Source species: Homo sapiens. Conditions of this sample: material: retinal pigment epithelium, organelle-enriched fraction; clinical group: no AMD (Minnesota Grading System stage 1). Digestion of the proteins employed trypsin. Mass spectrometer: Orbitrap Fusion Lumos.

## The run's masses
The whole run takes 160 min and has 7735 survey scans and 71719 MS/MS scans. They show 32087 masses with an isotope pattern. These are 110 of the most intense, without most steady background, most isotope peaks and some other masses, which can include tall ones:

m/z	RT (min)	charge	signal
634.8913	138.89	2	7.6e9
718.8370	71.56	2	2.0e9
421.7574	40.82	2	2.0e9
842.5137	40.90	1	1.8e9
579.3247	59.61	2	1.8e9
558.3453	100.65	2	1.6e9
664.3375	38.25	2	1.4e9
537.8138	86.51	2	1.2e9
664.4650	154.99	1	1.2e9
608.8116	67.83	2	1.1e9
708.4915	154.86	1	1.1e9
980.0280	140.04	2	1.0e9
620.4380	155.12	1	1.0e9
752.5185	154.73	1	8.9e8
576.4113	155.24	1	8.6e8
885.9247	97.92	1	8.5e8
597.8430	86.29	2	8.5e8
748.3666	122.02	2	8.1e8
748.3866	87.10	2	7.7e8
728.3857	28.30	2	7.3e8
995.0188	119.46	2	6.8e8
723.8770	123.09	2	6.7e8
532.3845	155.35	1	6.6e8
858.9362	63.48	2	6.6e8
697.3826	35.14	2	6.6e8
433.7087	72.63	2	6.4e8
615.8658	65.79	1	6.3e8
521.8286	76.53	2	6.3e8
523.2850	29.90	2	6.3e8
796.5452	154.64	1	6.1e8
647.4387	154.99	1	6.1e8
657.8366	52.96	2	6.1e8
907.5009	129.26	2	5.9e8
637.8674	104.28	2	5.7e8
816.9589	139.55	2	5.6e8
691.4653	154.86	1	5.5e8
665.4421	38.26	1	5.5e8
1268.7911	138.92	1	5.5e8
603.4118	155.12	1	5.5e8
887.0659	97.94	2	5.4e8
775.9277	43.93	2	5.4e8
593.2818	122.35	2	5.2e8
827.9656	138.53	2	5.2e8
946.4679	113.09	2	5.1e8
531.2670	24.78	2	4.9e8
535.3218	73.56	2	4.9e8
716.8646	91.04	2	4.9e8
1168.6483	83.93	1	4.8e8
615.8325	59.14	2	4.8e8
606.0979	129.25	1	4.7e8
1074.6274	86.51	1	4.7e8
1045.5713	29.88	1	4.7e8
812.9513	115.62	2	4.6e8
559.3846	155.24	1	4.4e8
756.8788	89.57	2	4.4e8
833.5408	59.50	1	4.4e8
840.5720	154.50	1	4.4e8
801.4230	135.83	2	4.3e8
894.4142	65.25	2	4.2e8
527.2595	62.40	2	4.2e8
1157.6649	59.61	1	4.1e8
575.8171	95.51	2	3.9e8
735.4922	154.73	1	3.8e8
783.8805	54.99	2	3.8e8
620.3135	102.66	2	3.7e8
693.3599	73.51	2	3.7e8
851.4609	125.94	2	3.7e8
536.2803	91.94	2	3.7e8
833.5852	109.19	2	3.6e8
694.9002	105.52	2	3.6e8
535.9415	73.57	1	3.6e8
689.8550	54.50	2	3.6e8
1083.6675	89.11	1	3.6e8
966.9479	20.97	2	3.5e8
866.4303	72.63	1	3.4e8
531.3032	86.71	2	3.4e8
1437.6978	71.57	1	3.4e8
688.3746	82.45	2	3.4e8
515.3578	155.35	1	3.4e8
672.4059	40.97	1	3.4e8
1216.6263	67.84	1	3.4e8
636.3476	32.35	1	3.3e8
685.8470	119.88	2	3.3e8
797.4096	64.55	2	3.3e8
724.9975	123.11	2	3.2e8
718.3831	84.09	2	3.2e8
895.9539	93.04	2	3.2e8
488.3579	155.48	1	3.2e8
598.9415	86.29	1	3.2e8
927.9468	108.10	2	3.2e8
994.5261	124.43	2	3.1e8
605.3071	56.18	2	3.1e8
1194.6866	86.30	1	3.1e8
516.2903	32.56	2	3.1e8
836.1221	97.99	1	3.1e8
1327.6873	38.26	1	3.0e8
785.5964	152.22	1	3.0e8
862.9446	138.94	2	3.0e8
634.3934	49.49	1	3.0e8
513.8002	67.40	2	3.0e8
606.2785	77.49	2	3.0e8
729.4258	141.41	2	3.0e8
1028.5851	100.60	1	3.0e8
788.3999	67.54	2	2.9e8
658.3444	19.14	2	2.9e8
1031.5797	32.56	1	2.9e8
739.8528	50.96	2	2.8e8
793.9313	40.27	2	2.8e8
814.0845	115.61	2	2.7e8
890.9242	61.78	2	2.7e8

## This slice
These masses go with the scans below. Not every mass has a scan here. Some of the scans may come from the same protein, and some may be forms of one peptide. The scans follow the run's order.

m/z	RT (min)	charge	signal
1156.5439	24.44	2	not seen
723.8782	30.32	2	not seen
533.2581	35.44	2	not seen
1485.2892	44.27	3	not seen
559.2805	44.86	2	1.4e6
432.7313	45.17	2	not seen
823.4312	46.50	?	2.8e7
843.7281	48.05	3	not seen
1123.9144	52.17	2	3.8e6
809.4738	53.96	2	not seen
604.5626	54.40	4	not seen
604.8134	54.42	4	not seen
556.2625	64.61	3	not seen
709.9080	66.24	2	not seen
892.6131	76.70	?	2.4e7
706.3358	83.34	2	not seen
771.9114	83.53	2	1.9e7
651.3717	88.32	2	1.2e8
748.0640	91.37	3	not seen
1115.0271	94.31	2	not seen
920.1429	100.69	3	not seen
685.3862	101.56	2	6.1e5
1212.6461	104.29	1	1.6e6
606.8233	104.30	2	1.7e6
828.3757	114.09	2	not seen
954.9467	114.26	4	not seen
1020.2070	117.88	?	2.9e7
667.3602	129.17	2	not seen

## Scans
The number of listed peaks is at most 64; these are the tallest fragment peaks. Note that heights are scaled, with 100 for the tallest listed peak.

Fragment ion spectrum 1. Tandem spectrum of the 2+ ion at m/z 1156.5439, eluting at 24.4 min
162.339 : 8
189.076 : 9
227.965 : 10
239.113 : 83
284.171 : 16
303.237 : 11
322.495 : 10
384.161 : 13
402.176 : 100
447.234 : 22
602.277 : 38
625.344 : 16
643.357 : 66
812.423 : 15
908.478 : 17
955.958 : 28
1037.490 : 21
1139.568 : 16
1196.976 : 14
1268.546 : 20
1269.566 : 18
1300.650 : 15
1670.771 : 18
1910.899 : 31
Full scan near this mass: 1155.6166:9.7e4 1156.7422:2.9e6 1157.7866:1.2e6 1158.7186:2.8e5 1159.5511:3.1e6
Matches: {"THYPAQQGEYQTHQPVYHK": "90%"}
Annotated peaks: {"y(2) +HK": 284.171, "y(3) +Y": 447.234, "y(5) +PV": 643.357, "y(7) +HQ": 908.478, "y(10) +YQT": 1300.650, "y(16)": 1910.899, "y(16)²⁺": 955.958, "y(17)²⁺ +Y": 1037.490, "b(2) +TH": 239.113, "b(3) +Y": 402.176, "b(3)-H2O": 384.161}

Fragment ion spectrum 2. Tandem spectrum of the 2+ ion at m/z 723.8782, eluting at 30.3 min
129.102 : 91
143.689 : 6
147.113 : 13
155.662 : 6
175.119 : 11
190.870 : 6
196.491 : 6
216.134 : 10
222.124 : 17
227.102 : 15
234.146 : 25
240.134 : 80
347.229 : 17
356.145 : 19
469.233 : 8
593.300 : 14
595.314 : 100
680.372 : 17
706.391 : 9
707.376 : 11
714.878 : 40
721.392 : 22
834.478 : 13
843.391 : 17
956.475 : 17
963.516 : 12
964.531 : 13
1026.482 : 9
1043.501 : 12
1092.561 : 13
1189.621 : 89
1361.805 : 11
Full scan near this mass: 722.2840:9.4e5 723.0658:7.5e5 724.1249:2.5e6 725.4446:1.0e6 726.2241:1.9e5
Matches: {"EKPEEIKMDISK": "99%"}
Annotated peaks: {"y(1) +K": 147.113, "y(2) +S": 234.146, "y(3) +I": 347.229, "y(5) +MD": 593.300, "y(6) +K": 721.392, "y(7) +I": 834.478, "y(8) +E": 963.516, "y(9) +E": 1092.561, "y(10) +P": 1189.621, "y(10)²⁺": 595.314, "y(1)-H2O": 129.102, "y(2)-H2O": 216.134, "b(2)-H2O": 240.134, "precursor-H2O²⁺": 714.878, "int. PE": 227.102, "int. PEE": 356.145, "int. PEEI": 469.233}

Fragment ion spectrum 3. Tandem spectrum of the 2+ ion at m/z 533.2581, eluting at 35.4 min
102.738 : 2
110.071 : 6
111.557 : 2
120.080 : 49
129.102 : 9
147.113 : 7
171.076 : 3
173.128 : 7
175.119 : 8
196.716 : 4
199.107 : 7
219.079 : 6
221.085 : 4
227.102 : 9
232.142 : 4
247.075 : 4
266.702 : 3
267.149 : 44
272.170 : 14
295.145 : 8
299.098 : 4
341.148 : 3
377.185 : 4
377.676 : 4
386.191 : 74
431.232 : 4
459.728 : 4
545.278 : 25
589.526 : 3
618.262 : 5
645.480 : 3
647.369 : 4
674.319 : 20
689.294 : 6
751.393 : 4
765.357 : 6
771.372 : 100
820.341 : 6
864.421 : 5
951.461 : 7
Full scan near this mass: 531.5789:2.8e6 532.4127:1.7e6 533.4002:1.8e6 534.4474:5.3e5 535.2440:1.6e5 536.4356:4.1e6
Matches: {"FFPENAQGR": "99%"}
Annotated peaks: {"y(1) +R": 175.119, "y(2) +G": 232.142, "y(4) +AQ": 431.232, "y(5) +N": 545.278, "y(6) +E": 674.319, "y(7) +P": 771.372, "y(7)²⁺": 386.191, "y(8)²⁺ +F": 459.728, "b(2) +FF": 295.145, "y(7)-H2O²⁺": 377.185, "y(7)-NH3²⁺": 377.676, "b(5)-NH3": 618.262, "b(6)-NH3": 689.294, "a(2)": 267.149, "int. PE-CO": 199.107, "int. PE": 227.102, "int. PEN": 341.148, "Imm-F": 120.080}

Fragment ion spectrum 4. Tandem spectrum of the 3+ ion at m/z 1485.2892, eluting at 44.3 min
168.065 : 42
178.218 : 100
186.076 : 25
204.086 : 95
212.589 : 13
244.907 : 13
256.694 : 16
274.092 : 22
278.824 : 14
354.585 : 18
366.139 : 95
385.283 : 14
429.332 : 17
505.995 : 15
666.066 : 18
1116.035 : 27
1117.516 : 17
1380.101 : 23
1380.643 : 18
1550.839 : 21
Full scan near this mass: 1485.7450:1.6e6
Matches: none found

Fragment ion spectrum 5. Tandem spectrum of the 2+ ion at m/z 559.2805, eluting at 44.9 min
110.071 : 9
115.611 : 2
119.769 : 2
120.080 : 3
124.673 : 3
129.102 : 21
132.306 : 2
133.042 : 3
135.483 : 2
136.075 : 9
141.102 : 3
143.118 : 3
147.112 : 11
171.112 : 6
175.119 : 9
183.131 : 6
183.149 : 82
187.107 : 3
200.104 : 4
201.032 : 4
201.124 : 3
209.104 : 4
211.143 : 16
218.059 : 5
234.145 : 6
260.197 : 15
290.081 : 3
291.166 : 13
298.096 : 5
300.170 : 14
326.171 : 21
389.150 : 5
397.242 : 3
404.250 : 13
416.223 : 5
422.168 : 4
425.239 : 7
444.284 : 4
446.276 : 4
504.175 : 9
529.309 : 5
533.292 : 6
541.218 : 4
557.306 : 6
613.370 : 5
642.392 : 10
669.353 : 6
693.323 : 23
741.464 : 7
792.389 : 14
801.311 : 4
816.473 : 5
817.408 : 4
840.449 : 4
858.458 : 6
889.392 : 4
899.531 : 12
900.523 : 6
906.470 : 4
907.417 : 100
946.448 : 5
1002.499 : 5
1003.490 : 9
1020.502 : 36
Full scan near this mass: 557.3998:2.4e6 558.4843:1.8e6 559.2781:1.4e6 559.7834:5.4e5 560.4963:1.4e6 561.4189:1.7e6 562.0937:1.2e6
Matches: {"PIDVC[Carbamidomethyl]EIGSK": "99%"}
Annotated peaks: {"y(1) +K": 147.112, "y(2) +S": 234.145, "y(3) +G": 291.166, "y(4) +I": 404.250, "y(5) +E": 533.292, "y(6) +C[Carbamidomethyl]": 693.323, "y(7) +V": 792.389, "y(8) +D": 907.417, "y(9) +I": 1020.502, "b(2) +PI": 211.143, "b(3) +D": 326.171, "b(4) +V": 425.239, "y(1)-H2O": 129.102, "y(9)-H2O": 1002.499, "a(2)": 183.149, "a(4)": 397.242, "int. IG-CO": 143.118, "int. IG": 171.112, "int. C[Carbamidomethyl]E": 290.081, "int. VC[Carbamidomethyl]E": 389.150, "int. DVC[Carbamidomethyl]E": 504.175, "Imm-C(cam)": 133.042}

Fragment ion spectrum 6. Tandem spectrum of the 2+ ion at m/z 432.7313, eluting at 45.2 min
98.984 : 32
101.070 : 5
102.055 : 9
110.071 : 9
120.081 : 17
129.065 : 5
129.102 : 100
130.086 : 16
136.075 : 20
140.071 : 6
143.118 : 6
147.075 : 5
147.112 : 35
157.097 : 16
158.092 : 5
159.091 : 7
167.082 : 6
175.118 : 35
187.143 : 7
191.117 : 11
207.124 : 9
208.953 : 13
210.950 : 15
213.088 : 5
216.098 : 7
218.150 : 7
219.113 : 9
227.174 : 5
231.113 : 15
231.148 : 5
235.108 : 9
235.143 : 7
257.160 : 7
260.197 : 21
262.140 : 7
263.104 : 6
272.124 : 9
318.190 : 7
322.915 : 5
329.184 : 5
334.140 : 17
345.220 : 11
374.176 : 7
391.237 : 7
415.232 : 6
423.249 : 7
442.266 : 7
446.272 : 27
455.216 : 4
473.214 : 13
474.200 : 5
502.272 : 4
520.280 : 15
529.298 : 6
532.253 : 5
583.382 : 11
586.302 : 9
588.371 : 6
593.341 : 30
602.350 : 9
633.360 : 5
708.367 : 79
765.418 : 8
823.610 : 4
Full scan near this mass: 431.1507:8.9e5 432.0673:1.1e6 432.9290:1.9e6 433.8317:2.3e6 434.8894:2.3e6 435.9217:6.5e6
Matches: {"GVDFTAVR": "98%"}
Annotated peaks: {"y(1) +R": 175.118, "y(3) +AV": 345.220, "y(4) +T": 446.272, "y(5) +F": 593.341, "y(6) +D": 708.367, "b(2) +GV": 157.097, "b(3) +D": 272.124, "y(1)-NH3": 158.092, "y(2)-NH3": 257.160, "a(2)": 129.102, "int. DF-CO": 235.108, "int. DF": 263.104, "Imm-F": 120.081}

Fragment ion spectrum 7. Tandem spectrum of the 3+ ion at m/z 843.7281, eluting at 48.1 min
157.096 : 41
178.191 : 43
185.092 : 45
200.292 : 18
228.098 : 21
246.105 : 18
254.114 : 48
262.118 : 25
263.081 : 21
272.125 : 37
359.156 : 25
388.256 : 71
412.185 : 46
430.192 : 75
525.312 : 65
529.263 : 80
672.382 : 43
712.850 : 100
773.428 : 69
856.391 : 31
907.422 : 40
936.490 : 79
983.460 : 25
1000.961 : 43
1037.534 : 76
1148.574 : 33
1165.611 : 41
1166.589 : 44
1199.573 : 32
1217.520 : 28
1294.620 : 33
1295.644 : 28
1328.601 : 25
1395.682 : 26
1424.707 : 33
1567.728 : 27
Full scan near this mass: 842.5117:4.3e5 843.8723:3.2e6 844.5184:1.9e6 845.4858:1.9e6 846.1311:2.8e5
Matches: {"PSSSAVSTTGSGDTEQTYTFHGALK": "99%"}
Annotated peaks: {"y(4)": 388.256, "y(5) +H": 525.312, "y(6) +F": 672.382, "y(7) +T": 773.428, "y(8) +Y": 936.490, "y(9) +T": 1037.534, "y(10) +Q": 1165.611, "y(11) +E": 1294.620, "y(12) +T": 1395.682, "y(14) +GD": 1567.728, "y(16)²⁺ +GS": 856.391, "y(19)²⁺ +STT": 1000.961, "b(2) +PS": 185.092, "b(3) +S": 272.125, "b(4) +S": 359.156, "b(5) +A": 430.192, "b(6) +V": 529.263, "y(10)-NH3": 1148.574, "b(3)-H2O": 254.114, "b(5)-H2O": 412.185, "b(14)-H2O": 1217.520, "a(2)": 157.096}

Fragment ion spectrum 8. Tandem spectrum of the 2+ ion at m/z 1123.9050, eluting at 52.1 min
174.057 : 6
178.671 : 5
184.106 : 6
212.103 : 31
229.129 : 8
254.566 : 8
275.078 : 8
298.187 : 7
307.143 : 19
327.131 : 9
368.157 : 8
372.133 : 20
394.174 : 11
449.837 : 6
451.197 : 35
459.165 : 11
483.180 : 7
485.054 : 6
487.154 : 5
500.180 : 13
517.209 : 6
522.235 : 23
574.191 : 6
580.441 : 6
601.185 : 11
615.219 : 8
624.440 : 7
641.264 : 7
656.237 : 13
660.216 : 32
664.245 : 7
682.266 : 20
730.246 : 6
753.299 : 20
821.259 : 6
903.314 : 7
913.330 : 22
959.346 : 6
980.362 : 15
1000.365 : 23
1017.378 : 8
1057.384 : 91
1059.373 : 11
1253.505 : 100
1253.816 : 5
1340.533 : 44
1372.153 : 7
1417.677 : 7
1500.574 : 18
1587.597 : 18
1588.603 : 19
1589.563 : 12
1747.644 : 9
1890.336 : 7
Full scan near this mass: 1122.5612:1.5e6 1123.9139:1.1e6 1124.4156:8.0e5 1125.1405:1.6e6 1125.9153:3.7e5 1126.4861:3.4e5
Matches: {"[Acetyl]-MDPNC[Carbamidomethyl]SC[Carbamidomethyl]SPVGSC[Carbamidomethyl]AC[Carbamidomethyl]AGSC[Carbamidomethyl]K": "99%"}
Annotated peaks: {"y(2) +C[Carbamidomethyl]K": 307.143, "y(3) +S": 394.174, "y(4) +G": 451.197, "y(5) +A": 522.235, "y(6) +C[Carbamidomethyl]": 682.266, "y(7) +A": 753.299, "y(8) +C[Carbamidomethyl]": 913.330, "y(9) +S": 1000.365, "y(10) +G": 1057.384, "y(12) +PV": 1253.505, "y(13) +S": 1340.533, "y(14) +C[Carbamidomethyl]": 1500.574, "y(15) +S": 1587.597, "y(16) +C[Carbamidomethyl]": 1747.644, "b(1) +[Acetyl]-M": 174.057, "b(4) +DPN": 500.180, "b(5) +C[Carbamidomethyl]": 660.216, "int. PN-CO": 184.106, "int. PN": 212.103, "int. NC[Carbamidomethyl]": 275.078, "int. DPN": 327.131, "int. PNC[Carbamidomethyl]": 372.133, "int. PNC[Carbamidomethyl]S": 459.165, "y(15) iso1": 1588.603}

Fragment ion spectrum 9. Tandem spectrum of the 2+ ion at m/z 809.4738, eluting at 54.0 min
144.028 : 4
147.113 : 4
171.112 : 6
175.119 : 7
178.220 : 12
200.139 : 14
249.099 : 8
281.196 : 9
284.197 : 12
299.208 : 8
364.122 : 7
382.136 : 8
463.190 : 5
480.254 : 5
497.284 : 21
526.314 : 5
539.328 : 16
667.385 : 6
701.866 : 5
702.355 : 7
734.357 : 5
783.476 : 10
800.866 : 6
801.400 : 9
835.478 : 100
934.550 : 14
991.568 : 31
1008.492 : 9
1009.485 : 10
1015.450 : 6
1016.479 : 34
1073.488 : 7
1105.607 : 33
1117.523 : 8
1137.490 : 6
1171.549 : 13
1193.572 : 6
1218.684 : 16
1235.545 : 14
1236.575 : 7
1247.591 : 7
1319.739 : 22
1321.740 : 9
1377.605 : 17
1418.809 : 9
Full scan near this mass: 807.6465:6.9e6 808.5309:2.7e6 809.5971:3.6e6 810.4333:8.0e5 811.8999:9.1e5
Matches: {"AKVTLNGVPAQPLGPR": "99%"}
Annotated peaks: {"y(1) +R": 175.119, "y(5)": 539.328, "y(6) +Q": 667.385, "y(8) +PA": 835.478, "y(9) +V": 934.550, "y(10) +G": 991.568, "y(11) +N": 1105.607, "y(12) +L": 1218.684, "y(13) +T": 1319.739, "y(14) +V": 1418.809, "b(2) +AK": 200.139, "b(3) +V": 299.208, "b(8)": 783.476, "b(3)-H2O": 281.196, "int. LG": 171.112}

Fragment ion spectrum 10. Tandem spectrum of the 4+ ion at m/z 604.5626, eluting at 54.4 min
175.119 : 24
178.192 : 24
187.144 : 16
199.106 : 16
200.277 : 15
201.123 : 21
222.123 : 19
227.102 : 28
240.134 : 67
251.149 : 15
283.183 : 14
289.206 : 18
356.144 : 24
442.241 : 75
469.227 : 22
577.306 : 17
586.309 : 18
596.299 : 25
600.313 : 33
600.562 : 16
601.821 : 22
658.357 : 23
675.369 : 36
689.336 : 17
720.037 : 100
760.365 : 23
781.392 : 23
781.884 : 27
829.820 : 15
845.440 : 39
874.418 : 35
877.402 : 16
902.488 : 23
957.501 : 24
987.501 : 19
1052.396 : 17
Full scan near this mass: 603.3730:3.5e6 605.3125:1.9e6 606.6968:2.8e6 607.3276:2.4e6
Matches: {"EKPEEIKMDISKLNAHETFR": "99%"}
Annotated peaks: {"y(1) +R": 175.119, "y(5)": 689.336, "y(7) +NA": 874.418, "y(8) +L": 987.501, "y(10)²⁺ +SK": 601.821, "y(11)²⁺ +I": 658.357, "y(13)²⁺ +MD": 781.392, "y(14)²⁺ +K": 845.440, "y(18)³⁺": 720.037, "y(16)-H2O²⁺": 957.501, "b(2)-H2O": 240.134, "precursor-NH3⁴⁺": 600.313, "int. PE-CO": 199.106, "int. IS": 201.123, "int. PE": 227.102, "int. PEE": 356.144, "int. PEEI": 469.227, "precursor-NH3⁴⁺ iso1": 600.562}

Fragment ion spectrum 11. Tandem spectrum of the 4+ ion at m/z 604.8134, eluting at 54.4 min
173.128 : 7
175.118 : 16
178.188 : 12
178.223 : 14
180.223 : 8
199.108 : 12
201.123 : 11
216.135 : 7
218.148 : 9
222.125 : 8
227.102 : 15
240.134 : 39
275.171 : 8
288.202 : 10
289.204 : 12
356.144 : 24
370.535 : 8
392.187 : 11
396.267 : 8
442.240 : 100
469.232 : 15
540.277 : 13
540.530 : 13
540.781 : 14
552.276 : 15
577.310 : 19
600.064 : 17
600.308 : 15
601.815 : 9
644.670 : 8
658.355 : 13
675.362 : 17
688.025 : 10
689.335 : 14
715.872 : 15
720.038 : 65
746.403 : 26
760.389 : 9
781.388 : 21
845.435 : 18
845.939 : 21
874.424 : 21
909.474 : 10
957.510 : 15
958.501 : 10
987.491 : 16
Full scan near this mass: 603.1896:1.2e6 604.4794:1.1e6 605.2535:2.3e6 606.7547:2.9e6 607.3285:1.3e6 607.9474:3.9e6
Matches: {"EKPEEIKMDISKLNAHETFR at M+1": "99%"}
Annotated peaks: {"y(1) +R": 175.118, "y(4) +ETF": 552.276, "y(5) +H": 689.335, "y(6) +A": 760.389, "y(7) +N": 874.424, "y(8) +L": 987.491, "y(10)²⁺ +SK": 601.815, "y(11)²⁺ +I": 658.355, "y(12)²⁺ +D": 715.872, "y(13)²⁺ +M": 781.388, "y(14)²⁺ +K": 845.435, "y(16)³⁺ +EI": 644.670, "y(18)³⁺ +PE": 720.038, "y(18)⁴⁺": 540.277, "y(16)-H2O²⁺": 957.510, "b(2)-H2O": 240.134, "precursor-H2O⁴⁺": 600.064, "precursor-NH3⁴⁺": 600.308, "int. IS-CO": 173.128, "int. PE-CO": 199.108, "int. IS": 201.123, "int. SK": 216.135, "int. PE": 227.102, "int. PEE": 356.144, "int. PEEI": 469.232, "y(18)⁴⁺ iso1": 540.530, "y(18)⁴⁺ iso2": 540.781, "y(14)²⁺ iso1": 845.939}

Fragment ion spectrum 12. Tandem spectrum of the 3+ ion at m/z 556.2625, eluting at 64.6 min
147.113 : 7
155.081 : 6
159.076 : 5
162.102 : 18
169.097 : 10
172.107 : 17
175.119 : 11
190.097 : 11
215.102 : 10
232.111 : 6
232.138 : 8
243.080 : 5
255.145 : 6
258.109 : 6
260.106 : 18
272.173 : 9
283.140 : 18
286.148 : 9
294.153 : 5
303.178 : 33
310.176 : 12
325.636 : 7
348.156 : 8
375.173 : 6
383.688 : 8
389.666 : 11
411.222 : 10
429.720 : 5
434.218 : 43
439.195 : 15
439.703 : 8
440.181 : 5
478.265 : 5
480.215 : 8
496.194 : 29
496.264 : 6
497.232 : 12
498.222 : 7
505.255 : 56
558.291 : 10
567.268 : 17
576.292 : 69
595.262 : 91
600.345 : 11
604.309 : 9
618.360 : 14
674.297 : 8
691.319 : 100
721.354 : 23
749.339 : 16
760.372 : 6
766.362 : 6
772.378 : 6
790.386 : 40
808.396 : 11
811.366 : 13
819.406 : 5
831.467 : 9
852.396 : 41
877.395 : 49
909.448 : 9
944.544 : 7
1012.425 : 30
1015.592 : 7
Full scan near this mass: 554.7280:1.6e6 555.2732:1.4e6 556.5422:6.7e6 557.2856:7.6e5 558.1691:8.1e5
Matches: {"DWHGVPGQVDAAMAGR": "99%"}
Annotated peaks: {"y(1) +R": 175.119, "y(2) +G": 232.138, "y(3) +A": 303.178, "y(4) +M": 434.218, "y(5) +A": 505.255, "y(6) +A": 576.292, "y(7) +D": 691.319, "y(8) +V": 790.386, "b(4)": 496.194, "b(5) +V": 595.262, "b(7) +PG": 749.339, "b(7)²⁺": 375.173, "b(8) +Q": 877.395, "y(3)-NH3": 286.148, "y(8)-H2O": 772.378, "a(5)": 567.268, "int. PG": 155.081, "int. VD": 215.102, "int. DAA": 258.109, "int. MAG": 260.106, "int. PGQ": 283.140, "int. HGV": 294.153, "int. PGQVD": 497.232}

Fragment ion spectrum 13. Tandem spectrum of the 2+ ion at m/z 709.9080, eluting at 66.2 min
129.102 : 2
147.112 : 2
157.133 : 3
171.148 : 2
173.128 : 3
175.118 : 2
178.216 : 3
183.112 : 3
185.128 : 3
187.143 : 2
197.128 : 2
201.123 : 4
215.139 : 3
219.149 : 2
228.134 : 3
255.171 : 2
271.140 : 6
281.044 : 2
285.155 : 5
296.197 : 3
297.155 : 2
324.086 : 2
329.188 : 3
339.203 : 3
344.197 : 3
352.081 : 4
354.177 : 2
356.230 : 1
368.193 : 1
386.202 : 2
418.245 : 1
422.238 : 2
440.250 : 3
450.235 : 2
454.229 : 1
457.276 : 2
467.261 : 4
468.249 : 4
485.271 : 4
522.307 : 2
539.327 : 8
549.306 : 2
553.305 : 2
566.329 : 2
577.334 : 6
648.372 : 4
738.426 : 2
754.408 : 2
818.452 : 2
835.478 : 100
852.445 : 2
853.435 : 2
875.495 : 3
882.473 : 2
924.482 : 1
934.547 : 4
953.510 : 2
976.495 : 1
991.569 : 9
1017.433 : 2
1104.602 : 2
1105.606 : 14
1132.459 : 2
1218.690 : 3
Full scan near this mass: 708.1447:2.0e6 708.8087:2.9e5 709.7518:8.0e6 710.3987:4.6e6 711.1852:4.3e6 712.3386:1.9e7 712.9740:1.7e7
Against scan 9, the neutral mass is about 199.13 Da lighter. Shared peaks include scan 9's y(1), y(5), y(8), y(9), y(10), y(11) and y(12).
Matches: {"VTLNGVPAQPLGPR": "99%"}
Annotated peaks: {"y(1) +R": 175.118, "y(3) +GP": 329.188, "y(5) +PL": 539.327, "y(7) +AQ": 738.426, "y(8) +P": 835.478, "y(8)²⁺": 418.245, "y(9) +V": 934.547, "y(10) +G": 991.569, "y(11) +N": 1105.606, "y(11)²⁺": 553.305, "y(12) +L": 1218.690, "b(2) +VT": 201.123, "b(5) +LNG": 485.271, "y(5)-NH3": 522.307, "y(8)-NH3": 818.452, "b(2)-H2O": 183.112, "b(3)-H2O": 296.197, "b(5)-H2O": 467.261, "b(5)-NH3": 468.249, "b(6)-H2O": 566.329, "a(2)": 173.128, "a(5)": 457.276, "int. TL-CO": 187.143, "int. VP": 197.128, "int. TL": 215.139, "int. LN": 228.134, "int. NGV": 271.140, "int. LNG": 285.155, "int. PAQ": 297.155, "int. QPL": 339.203, "int. NGVP": 368.193, "int. TLNG": 386.202}
Another precursor seems to contribute: LAETQNIAPSFVK/2 at m/z 709.39, with y(1) 147.112, b(2) 185.128, y(5) 577.334, y(6) 648.372, y(8) 875.495, y(10) 1104.602

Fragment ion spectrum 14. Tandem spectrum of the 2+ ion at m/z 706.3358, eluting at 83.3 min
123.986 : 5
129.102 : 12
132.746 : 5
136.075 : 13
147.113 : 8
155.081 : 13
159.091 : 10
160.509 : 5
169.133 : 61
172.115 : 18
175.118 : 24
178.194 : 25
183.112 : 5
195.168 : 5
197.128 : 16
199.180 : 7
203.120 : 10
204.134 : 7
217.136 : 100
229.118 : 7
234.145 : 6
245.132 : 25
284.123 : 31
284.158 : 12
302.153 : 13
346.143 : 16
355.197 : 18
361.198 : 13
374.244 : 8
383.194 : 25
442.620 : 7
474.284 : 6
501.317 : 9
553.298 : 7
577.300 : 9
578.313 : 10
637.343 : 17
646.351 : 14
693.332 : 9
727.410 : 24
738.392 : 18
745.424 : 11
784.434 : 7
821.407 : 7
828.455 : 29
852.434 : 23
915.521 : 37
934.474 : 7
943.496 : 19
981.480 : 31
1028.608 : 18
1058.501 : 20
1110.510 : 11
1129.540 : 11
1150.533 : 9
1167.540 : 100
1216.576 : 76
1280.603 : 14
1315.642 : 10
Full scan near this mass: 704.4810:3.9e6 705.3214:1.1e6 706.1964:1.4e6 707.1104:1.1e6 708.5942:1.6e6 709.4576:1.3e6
Matches: {"MLGEENTYLWR": "99%"}
Annotated peaks: {"y(1) +R": 175.118, "y(2) +W": 361.198, "y(3) +L": 474.284, "y(4) +Y": 637.343, "y(5) +T": 738.392, "y(6) +N": 852.434, "y(7) +E": 981.480, "y(8) +E": 1110.510, "y(9) +G": 1167.540, "b(2) +ML": 245.132, "b(3) +G": 302.153, "a(2)": 217.136, "Imm-Y": 136.075, "Imm-W": 159.091}

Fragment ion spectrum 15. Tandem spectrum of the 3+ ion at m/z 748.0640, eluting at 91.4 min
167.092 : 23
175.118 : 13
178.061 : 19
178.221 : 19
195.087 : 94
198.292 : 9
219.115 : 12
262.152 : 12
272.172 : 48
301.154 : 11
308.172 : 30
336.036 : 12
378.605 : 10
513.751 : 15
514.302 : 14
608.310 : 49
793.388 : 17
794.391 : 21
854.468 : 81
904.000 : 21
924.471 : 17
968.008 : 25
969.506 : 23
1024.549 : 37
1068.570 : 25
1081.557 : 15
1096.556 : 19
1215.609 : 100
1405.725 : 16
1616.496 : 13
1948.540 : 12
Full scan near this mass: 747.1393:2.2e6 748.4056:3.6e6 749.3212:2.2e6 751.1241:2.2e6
Matches: {"GHLESSLLSHLVDPKDLEPR": "99%"}
Annotated peaks: {"y(1) +R": 175.118, "y(2) +P": 272.172, "y(4) +LE": 514.302, "y(7) +PKD": 854.468, "y(8) +D": 969.506, "y(9) +V": 1068.570, "y(12) +SHL": 1405.725, "y(17)²⁺": 968.008, "y(18)²⁺ +L": 1024.549, "b(2) +GH": 195.087, "b(3) +L": 308.172, "b(4)²⁺ +E": 219.115, "b(9)": 924.471, "a(2)": 167.092}

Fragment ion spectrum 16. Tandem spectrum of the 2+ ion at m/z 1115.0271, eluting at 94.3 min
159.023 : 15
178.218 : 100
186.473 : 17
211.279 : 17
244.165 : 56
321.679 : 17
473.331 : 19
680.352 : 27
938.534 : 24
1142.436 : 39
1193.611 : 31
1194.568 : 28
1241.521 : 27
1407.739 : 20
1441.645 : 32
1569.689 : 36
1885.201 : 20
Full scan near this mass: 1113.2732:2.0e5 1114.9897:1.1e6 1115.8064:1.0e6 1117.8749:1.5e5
Matches: {"LAIQAYGASIVYC[Carbamidomethyl]EPSDESR": "60%"}
Annotated peaks: {"y(9)": 1142.436, "y(10) +V": 1241.521, "y(12) +SI": 1441.645, "y(14) +GA": 1569.689}

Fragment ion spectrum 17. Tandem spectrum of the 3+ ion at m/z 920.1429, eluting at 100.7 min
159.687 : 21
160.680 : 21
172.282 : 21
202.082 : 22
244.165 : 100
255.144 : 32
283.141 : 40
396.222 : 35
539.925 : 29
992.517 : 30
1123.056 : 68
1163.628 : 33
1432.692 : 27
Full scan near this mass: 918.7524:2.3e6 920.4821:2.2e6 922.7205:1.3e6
Matches: {"GGSVLVTC[Carbamidomethyl]STSC[Carbamidomethyl]DQPKLLGIETPLPK at M+1": "60%"}
Annotated peaks: {"y(2) +PK": 244.165, "y(18)²⁺": 992.517, "y(20)²⁺ +TC[Carbamidomethyl]": 1123.056, "b(3) +GGS": 202.082, "b(4)-H2O": 283.141, "b(5)-H2O": 396.222}

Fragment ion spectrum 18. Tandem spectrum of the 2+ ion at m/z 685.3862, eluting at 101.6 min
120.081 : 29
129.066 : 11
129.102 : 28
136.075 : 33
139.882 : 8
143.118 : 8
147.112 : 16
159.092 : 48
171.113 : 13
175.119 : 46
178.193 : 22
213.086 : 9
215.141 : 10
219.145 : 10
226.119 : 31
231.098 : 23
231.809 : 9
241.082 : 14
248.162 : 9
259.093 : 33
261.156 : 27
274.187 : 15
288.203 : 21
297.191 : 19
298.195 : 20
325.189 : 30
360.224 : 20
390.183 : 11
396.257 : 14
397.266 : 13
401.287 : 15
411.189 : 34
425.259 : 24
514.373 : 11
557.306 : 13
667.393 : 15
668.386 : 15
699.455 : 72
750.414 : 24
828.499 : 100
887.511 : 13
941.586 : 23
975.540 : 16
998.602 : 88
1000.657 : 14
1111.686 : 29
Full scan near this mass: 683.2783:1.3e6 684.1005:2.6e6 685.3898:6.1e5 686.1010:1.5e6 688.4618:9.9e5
Matches: {"EELGLEGQLILR": "99%"}
Annotated peaks: {"y(1) +R": 175.119, "y(2) +L": 288.203, "y(3) +I": 401.287, "y(4) +L": 514.373, "y(6) +GQ": 699.455, "y(7) +E": 828.499, "y(8) +L": 941.586, "y(9) +G": 998.602, "y(10) +L": 1111.686, "b(2) +EE": 259.093, "b(2)-H2O": 241.082, "b(4)-H2O": 411.189, "a(2)": 231.098, "int. LG-CO": 143.118, "int. LG": 171.113}

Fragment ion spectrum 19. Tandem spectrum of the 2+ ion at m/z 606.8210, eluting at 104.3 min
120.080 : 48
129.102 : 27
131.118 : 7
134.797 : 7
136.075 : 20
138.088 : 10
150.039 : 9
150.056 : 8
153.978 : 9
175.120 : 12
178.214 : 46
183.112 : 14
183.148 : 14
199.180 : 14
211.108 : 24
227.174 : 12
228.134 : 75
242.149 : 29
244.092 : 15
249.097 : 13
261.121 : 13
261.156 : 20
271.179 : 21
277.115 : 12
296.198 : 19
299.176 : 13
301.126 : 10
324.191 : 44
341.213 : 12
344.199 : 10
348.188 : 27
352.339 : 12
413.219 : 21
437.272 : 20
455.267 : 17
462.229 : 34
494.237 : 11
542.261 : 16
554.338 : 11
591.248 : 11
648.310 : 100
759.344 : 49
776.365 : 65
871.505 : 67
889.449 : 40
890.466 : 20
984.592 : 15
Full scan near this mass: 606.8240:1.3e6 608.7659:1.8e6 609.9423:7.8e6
Matches: {"[Gln->pyro-Glu]-QVILQWNSNK": "99%"}
Annotated peaks: {"y(2) +NK": 261.156, "y(3) +S": 348.188, "y(4) +N": 462.229, "y(5) +W": 648.310, "y(6) +Q": 776.365, "y(7) +L": 889.449, "b(2) +[Gln->pyro-Glu]-QV": 211.108, "b(3) +I": 324.191, "b(4) +L": 437.272, "y(1)-H2O": 129.102, "y(6)-NH3": 759.344, "a(2)": 183.112, "a(3)": 296.198, "int. IL-CO": 199.180, "int. IL": 227.174, "int. LQ": 242.149, "int. WN": 301.126}

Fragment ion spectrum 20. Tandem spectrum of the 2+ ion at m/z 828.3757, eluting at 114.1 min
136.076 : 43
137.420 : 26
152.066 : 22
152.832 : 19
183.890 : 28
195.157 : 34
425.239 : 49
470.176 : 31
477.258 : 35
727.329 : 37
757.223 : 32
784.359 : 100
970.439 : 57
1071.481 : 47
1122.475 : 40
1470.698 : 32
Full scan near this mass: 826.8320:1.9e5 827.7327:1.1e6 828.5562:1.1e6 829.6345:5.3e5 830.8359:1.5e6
Matches: {"[Gln->pyro-Glu]-QSLLC[Carbamidomethyl]TWGYSSNTR": "90%"}
Annotated peaks: {"y(6)": 727.329, "y(7) +G": 784.359, "y(8) +W": 970.439, "y(9) +T": 1071.481, "b(4)": 425.239, "Imm-Y": 136.076}

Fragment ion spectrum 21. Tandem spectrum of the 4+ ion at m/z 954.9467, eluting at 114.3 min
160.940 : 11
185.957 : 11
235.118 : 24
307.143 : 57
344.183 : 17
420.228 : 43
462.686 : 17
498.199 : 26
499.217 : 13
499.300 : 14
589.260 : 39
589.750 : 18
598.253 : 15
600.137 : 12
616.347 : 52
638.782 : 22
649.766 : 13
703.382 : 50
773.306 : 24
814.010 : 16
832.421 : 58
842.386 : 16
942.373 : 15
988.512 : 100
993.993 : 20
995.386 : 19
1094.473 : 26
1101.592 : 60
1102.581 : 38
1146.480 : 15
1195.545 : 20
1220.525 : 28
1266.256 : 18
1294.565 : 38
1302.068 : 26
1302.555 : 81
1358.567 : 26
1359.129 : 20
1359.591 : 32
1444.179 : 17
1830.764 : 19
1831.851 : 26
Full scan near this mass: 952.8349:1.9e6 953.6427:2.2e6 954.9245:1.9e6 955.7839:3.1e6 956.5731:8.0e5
Matches: {"C[Pyro-carbamidomethyl]KESDSPHAVTVYMLEPHSC[Carbamidomethyl]QYILGVESPVIC[Carbamidomethyl]K": "35%"}
Annotated peaks: {"y(2) +C[Carbamidomethyl]K": 307.143, "y(3) +I": 420.228, "y(5) +PV": 616.347, "y(6) +S": 703.382, "y(7) +E": 832.421, "y(9) +GV": 988.512, "y(10) +L": 1101.592, "y(17)²⁺": 993.993, "b(8)²⁺": 462.686, "b(9) +A": 995.386, "b(9)²⁺": 498.199, "b(10) +V": 1094.473, "b(11)²⁺ +T": 598.253, "b(12) +V": 1294.565, "b(21)²⁺": 1220.525, "b(21)³⁺": 814.010, "b(22)²⁺ +Y": 1302.068, "b(11)-H2O²⁺": 589.260, "b(11)-NH3²⁺": 589.750, "b(12)-H2O²⁺": 638.782, "b(15)-H2O²⁺": 842.386, "int. PH": 235.118, "int. PHSC[Carbamidomethyl]QY": 773.306}

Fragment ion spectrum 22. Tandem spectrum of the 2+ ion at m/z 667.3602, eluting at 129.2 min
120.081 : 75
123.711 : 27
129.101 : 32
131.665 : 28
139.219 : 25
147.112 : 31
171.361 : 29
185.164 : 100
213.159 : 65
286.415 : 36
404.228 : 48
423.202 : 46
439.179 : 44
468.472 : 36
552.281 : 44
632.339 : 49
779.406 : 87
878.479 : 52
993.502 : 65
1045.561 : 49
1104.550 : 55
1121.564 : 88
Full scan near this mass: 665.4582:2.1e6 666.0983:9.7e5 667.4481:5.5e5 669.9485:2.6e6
Matches: {"VLQDVFLDWAK": "99%"}
Annotated peaks: {"y(1) +K": 147.112, "y(3) +WA": 404.228, "y(5) +LD": 632.339, "y(6) +F": 779.406, "y(7) +V": 878.479, "y(8) +D": 993.502, "y(9) +Q": 1121.564, "b(2) +VL": 213.159, "y(1)-H2O": 129.101, "y(9)-H2O²⁺": 552.281, "a(2)": 185.164, "Imm-F": 120.081}

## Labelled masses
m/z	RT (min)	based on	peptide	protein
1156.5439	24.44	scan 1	THYPAQQGEYQTHQPVYHK	BAG3
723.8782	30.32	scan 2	EKPEEIKMDISK	ITGB8
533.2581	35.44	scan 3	FFPENAQGR	CYP4V2
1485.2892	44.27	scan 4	unknown	-
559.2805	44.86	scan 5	PIDVC[Carbamidomethyl]EIGSK	PPA1 (or a close relative)
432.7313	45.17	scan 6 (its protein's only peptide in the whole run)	GVDFTAVR	SLC30A2 (rests on one peptide)
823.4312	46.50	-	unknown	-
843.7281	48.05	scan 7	PSSSAVSTTGSGDTEQTYTFHGALK	TMEM72
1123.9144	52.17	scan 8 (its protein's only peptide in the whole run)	[Acetyl]-MDPNC[Carbamidomethyl]SC[Carbamidomethyl]SPVGSC[Carbamidomethyl]AC[Carbamidomethyl]AGSC[Carbamidomethyl]K	MT1X (rests on one peptide)
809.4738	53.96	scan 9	AKVTLNGVPAQPLGPR	ICAM1
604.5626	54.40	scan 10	EKPEEIKMDISKLNAHETFR	ITGB8
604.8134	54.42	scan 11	EKPEEIKMDISKLNAHETFR at M+1	ITGB8
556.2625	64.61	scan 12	DWHGVPGQVDAAMAGR	VTN
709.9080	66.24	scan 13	VTLNGVPAQPLGPR	ICAM1
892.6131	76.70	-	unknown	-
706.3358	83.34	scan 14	MLGEENTYLWR	SLC25A3
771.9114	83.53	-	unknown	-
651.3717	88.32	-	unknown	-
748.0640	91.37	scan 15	GHLESSLLSHLVDPKDLEPR	B3GAT3
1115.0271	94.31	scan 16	LAIQAYGASIVYC[Carbamidomethyl]EPSDESR (uncertain)	SRR, if the peptide is right
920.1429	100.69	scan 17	GGSVLVTC[Carbamidomethyl]STSC[Carbamidomethyl]DQPKLLGIETPLPK at M+1 (uncertain)	ICAM1, if the peptide is right
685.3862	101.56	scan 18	EELGLEGQLILR	CYP4V2
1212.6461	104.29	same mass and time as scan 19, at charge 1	[Gln->pyro-Glu]-QVILQWNSNK	ITGB8
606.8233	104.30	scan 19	[Gln->pyro-Glu]-QVILQWNSNK	ITGB8
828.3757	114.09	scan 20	[Gln->pyro-Glu]-QSLLC[Carbamidomethyl]TWGYSSNTR	FBXO7
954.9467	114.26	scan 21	C[Pyro-carbamidomethyl]KESDSPHAVTVYMLEPHSC[Carbamidomethyl]QYILGVESPVIC[Carbamidomethyl]K (only a guess)	ERLEC1, if the peptide is right
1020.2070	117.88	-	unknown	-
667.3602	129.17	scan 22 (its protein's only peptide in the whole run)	VLQDVFLDWAK	CYP46A1 (rests on one peptide)

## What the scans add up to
- Scans 2, 10, 11 and 19: 3 peptides of Integrin beta-8 (ITGB8, P26012). These scans cover residues 706-715 and 747-766 of its 769 residues.
- Scans 3 and 18: 2 peptides of Cytochrome P450 4V2 (CYP4V2, Q6ZWL3). These scans cover residues 444-452 and 497-508 of its 525 residues.
- Scans 9 and 13: 2 peptides of Intercellular adhesion molecule 1 (ICAM1, P05362). These scans cover residues 338-353 of its 532 residues. Scan 17 may belong here too.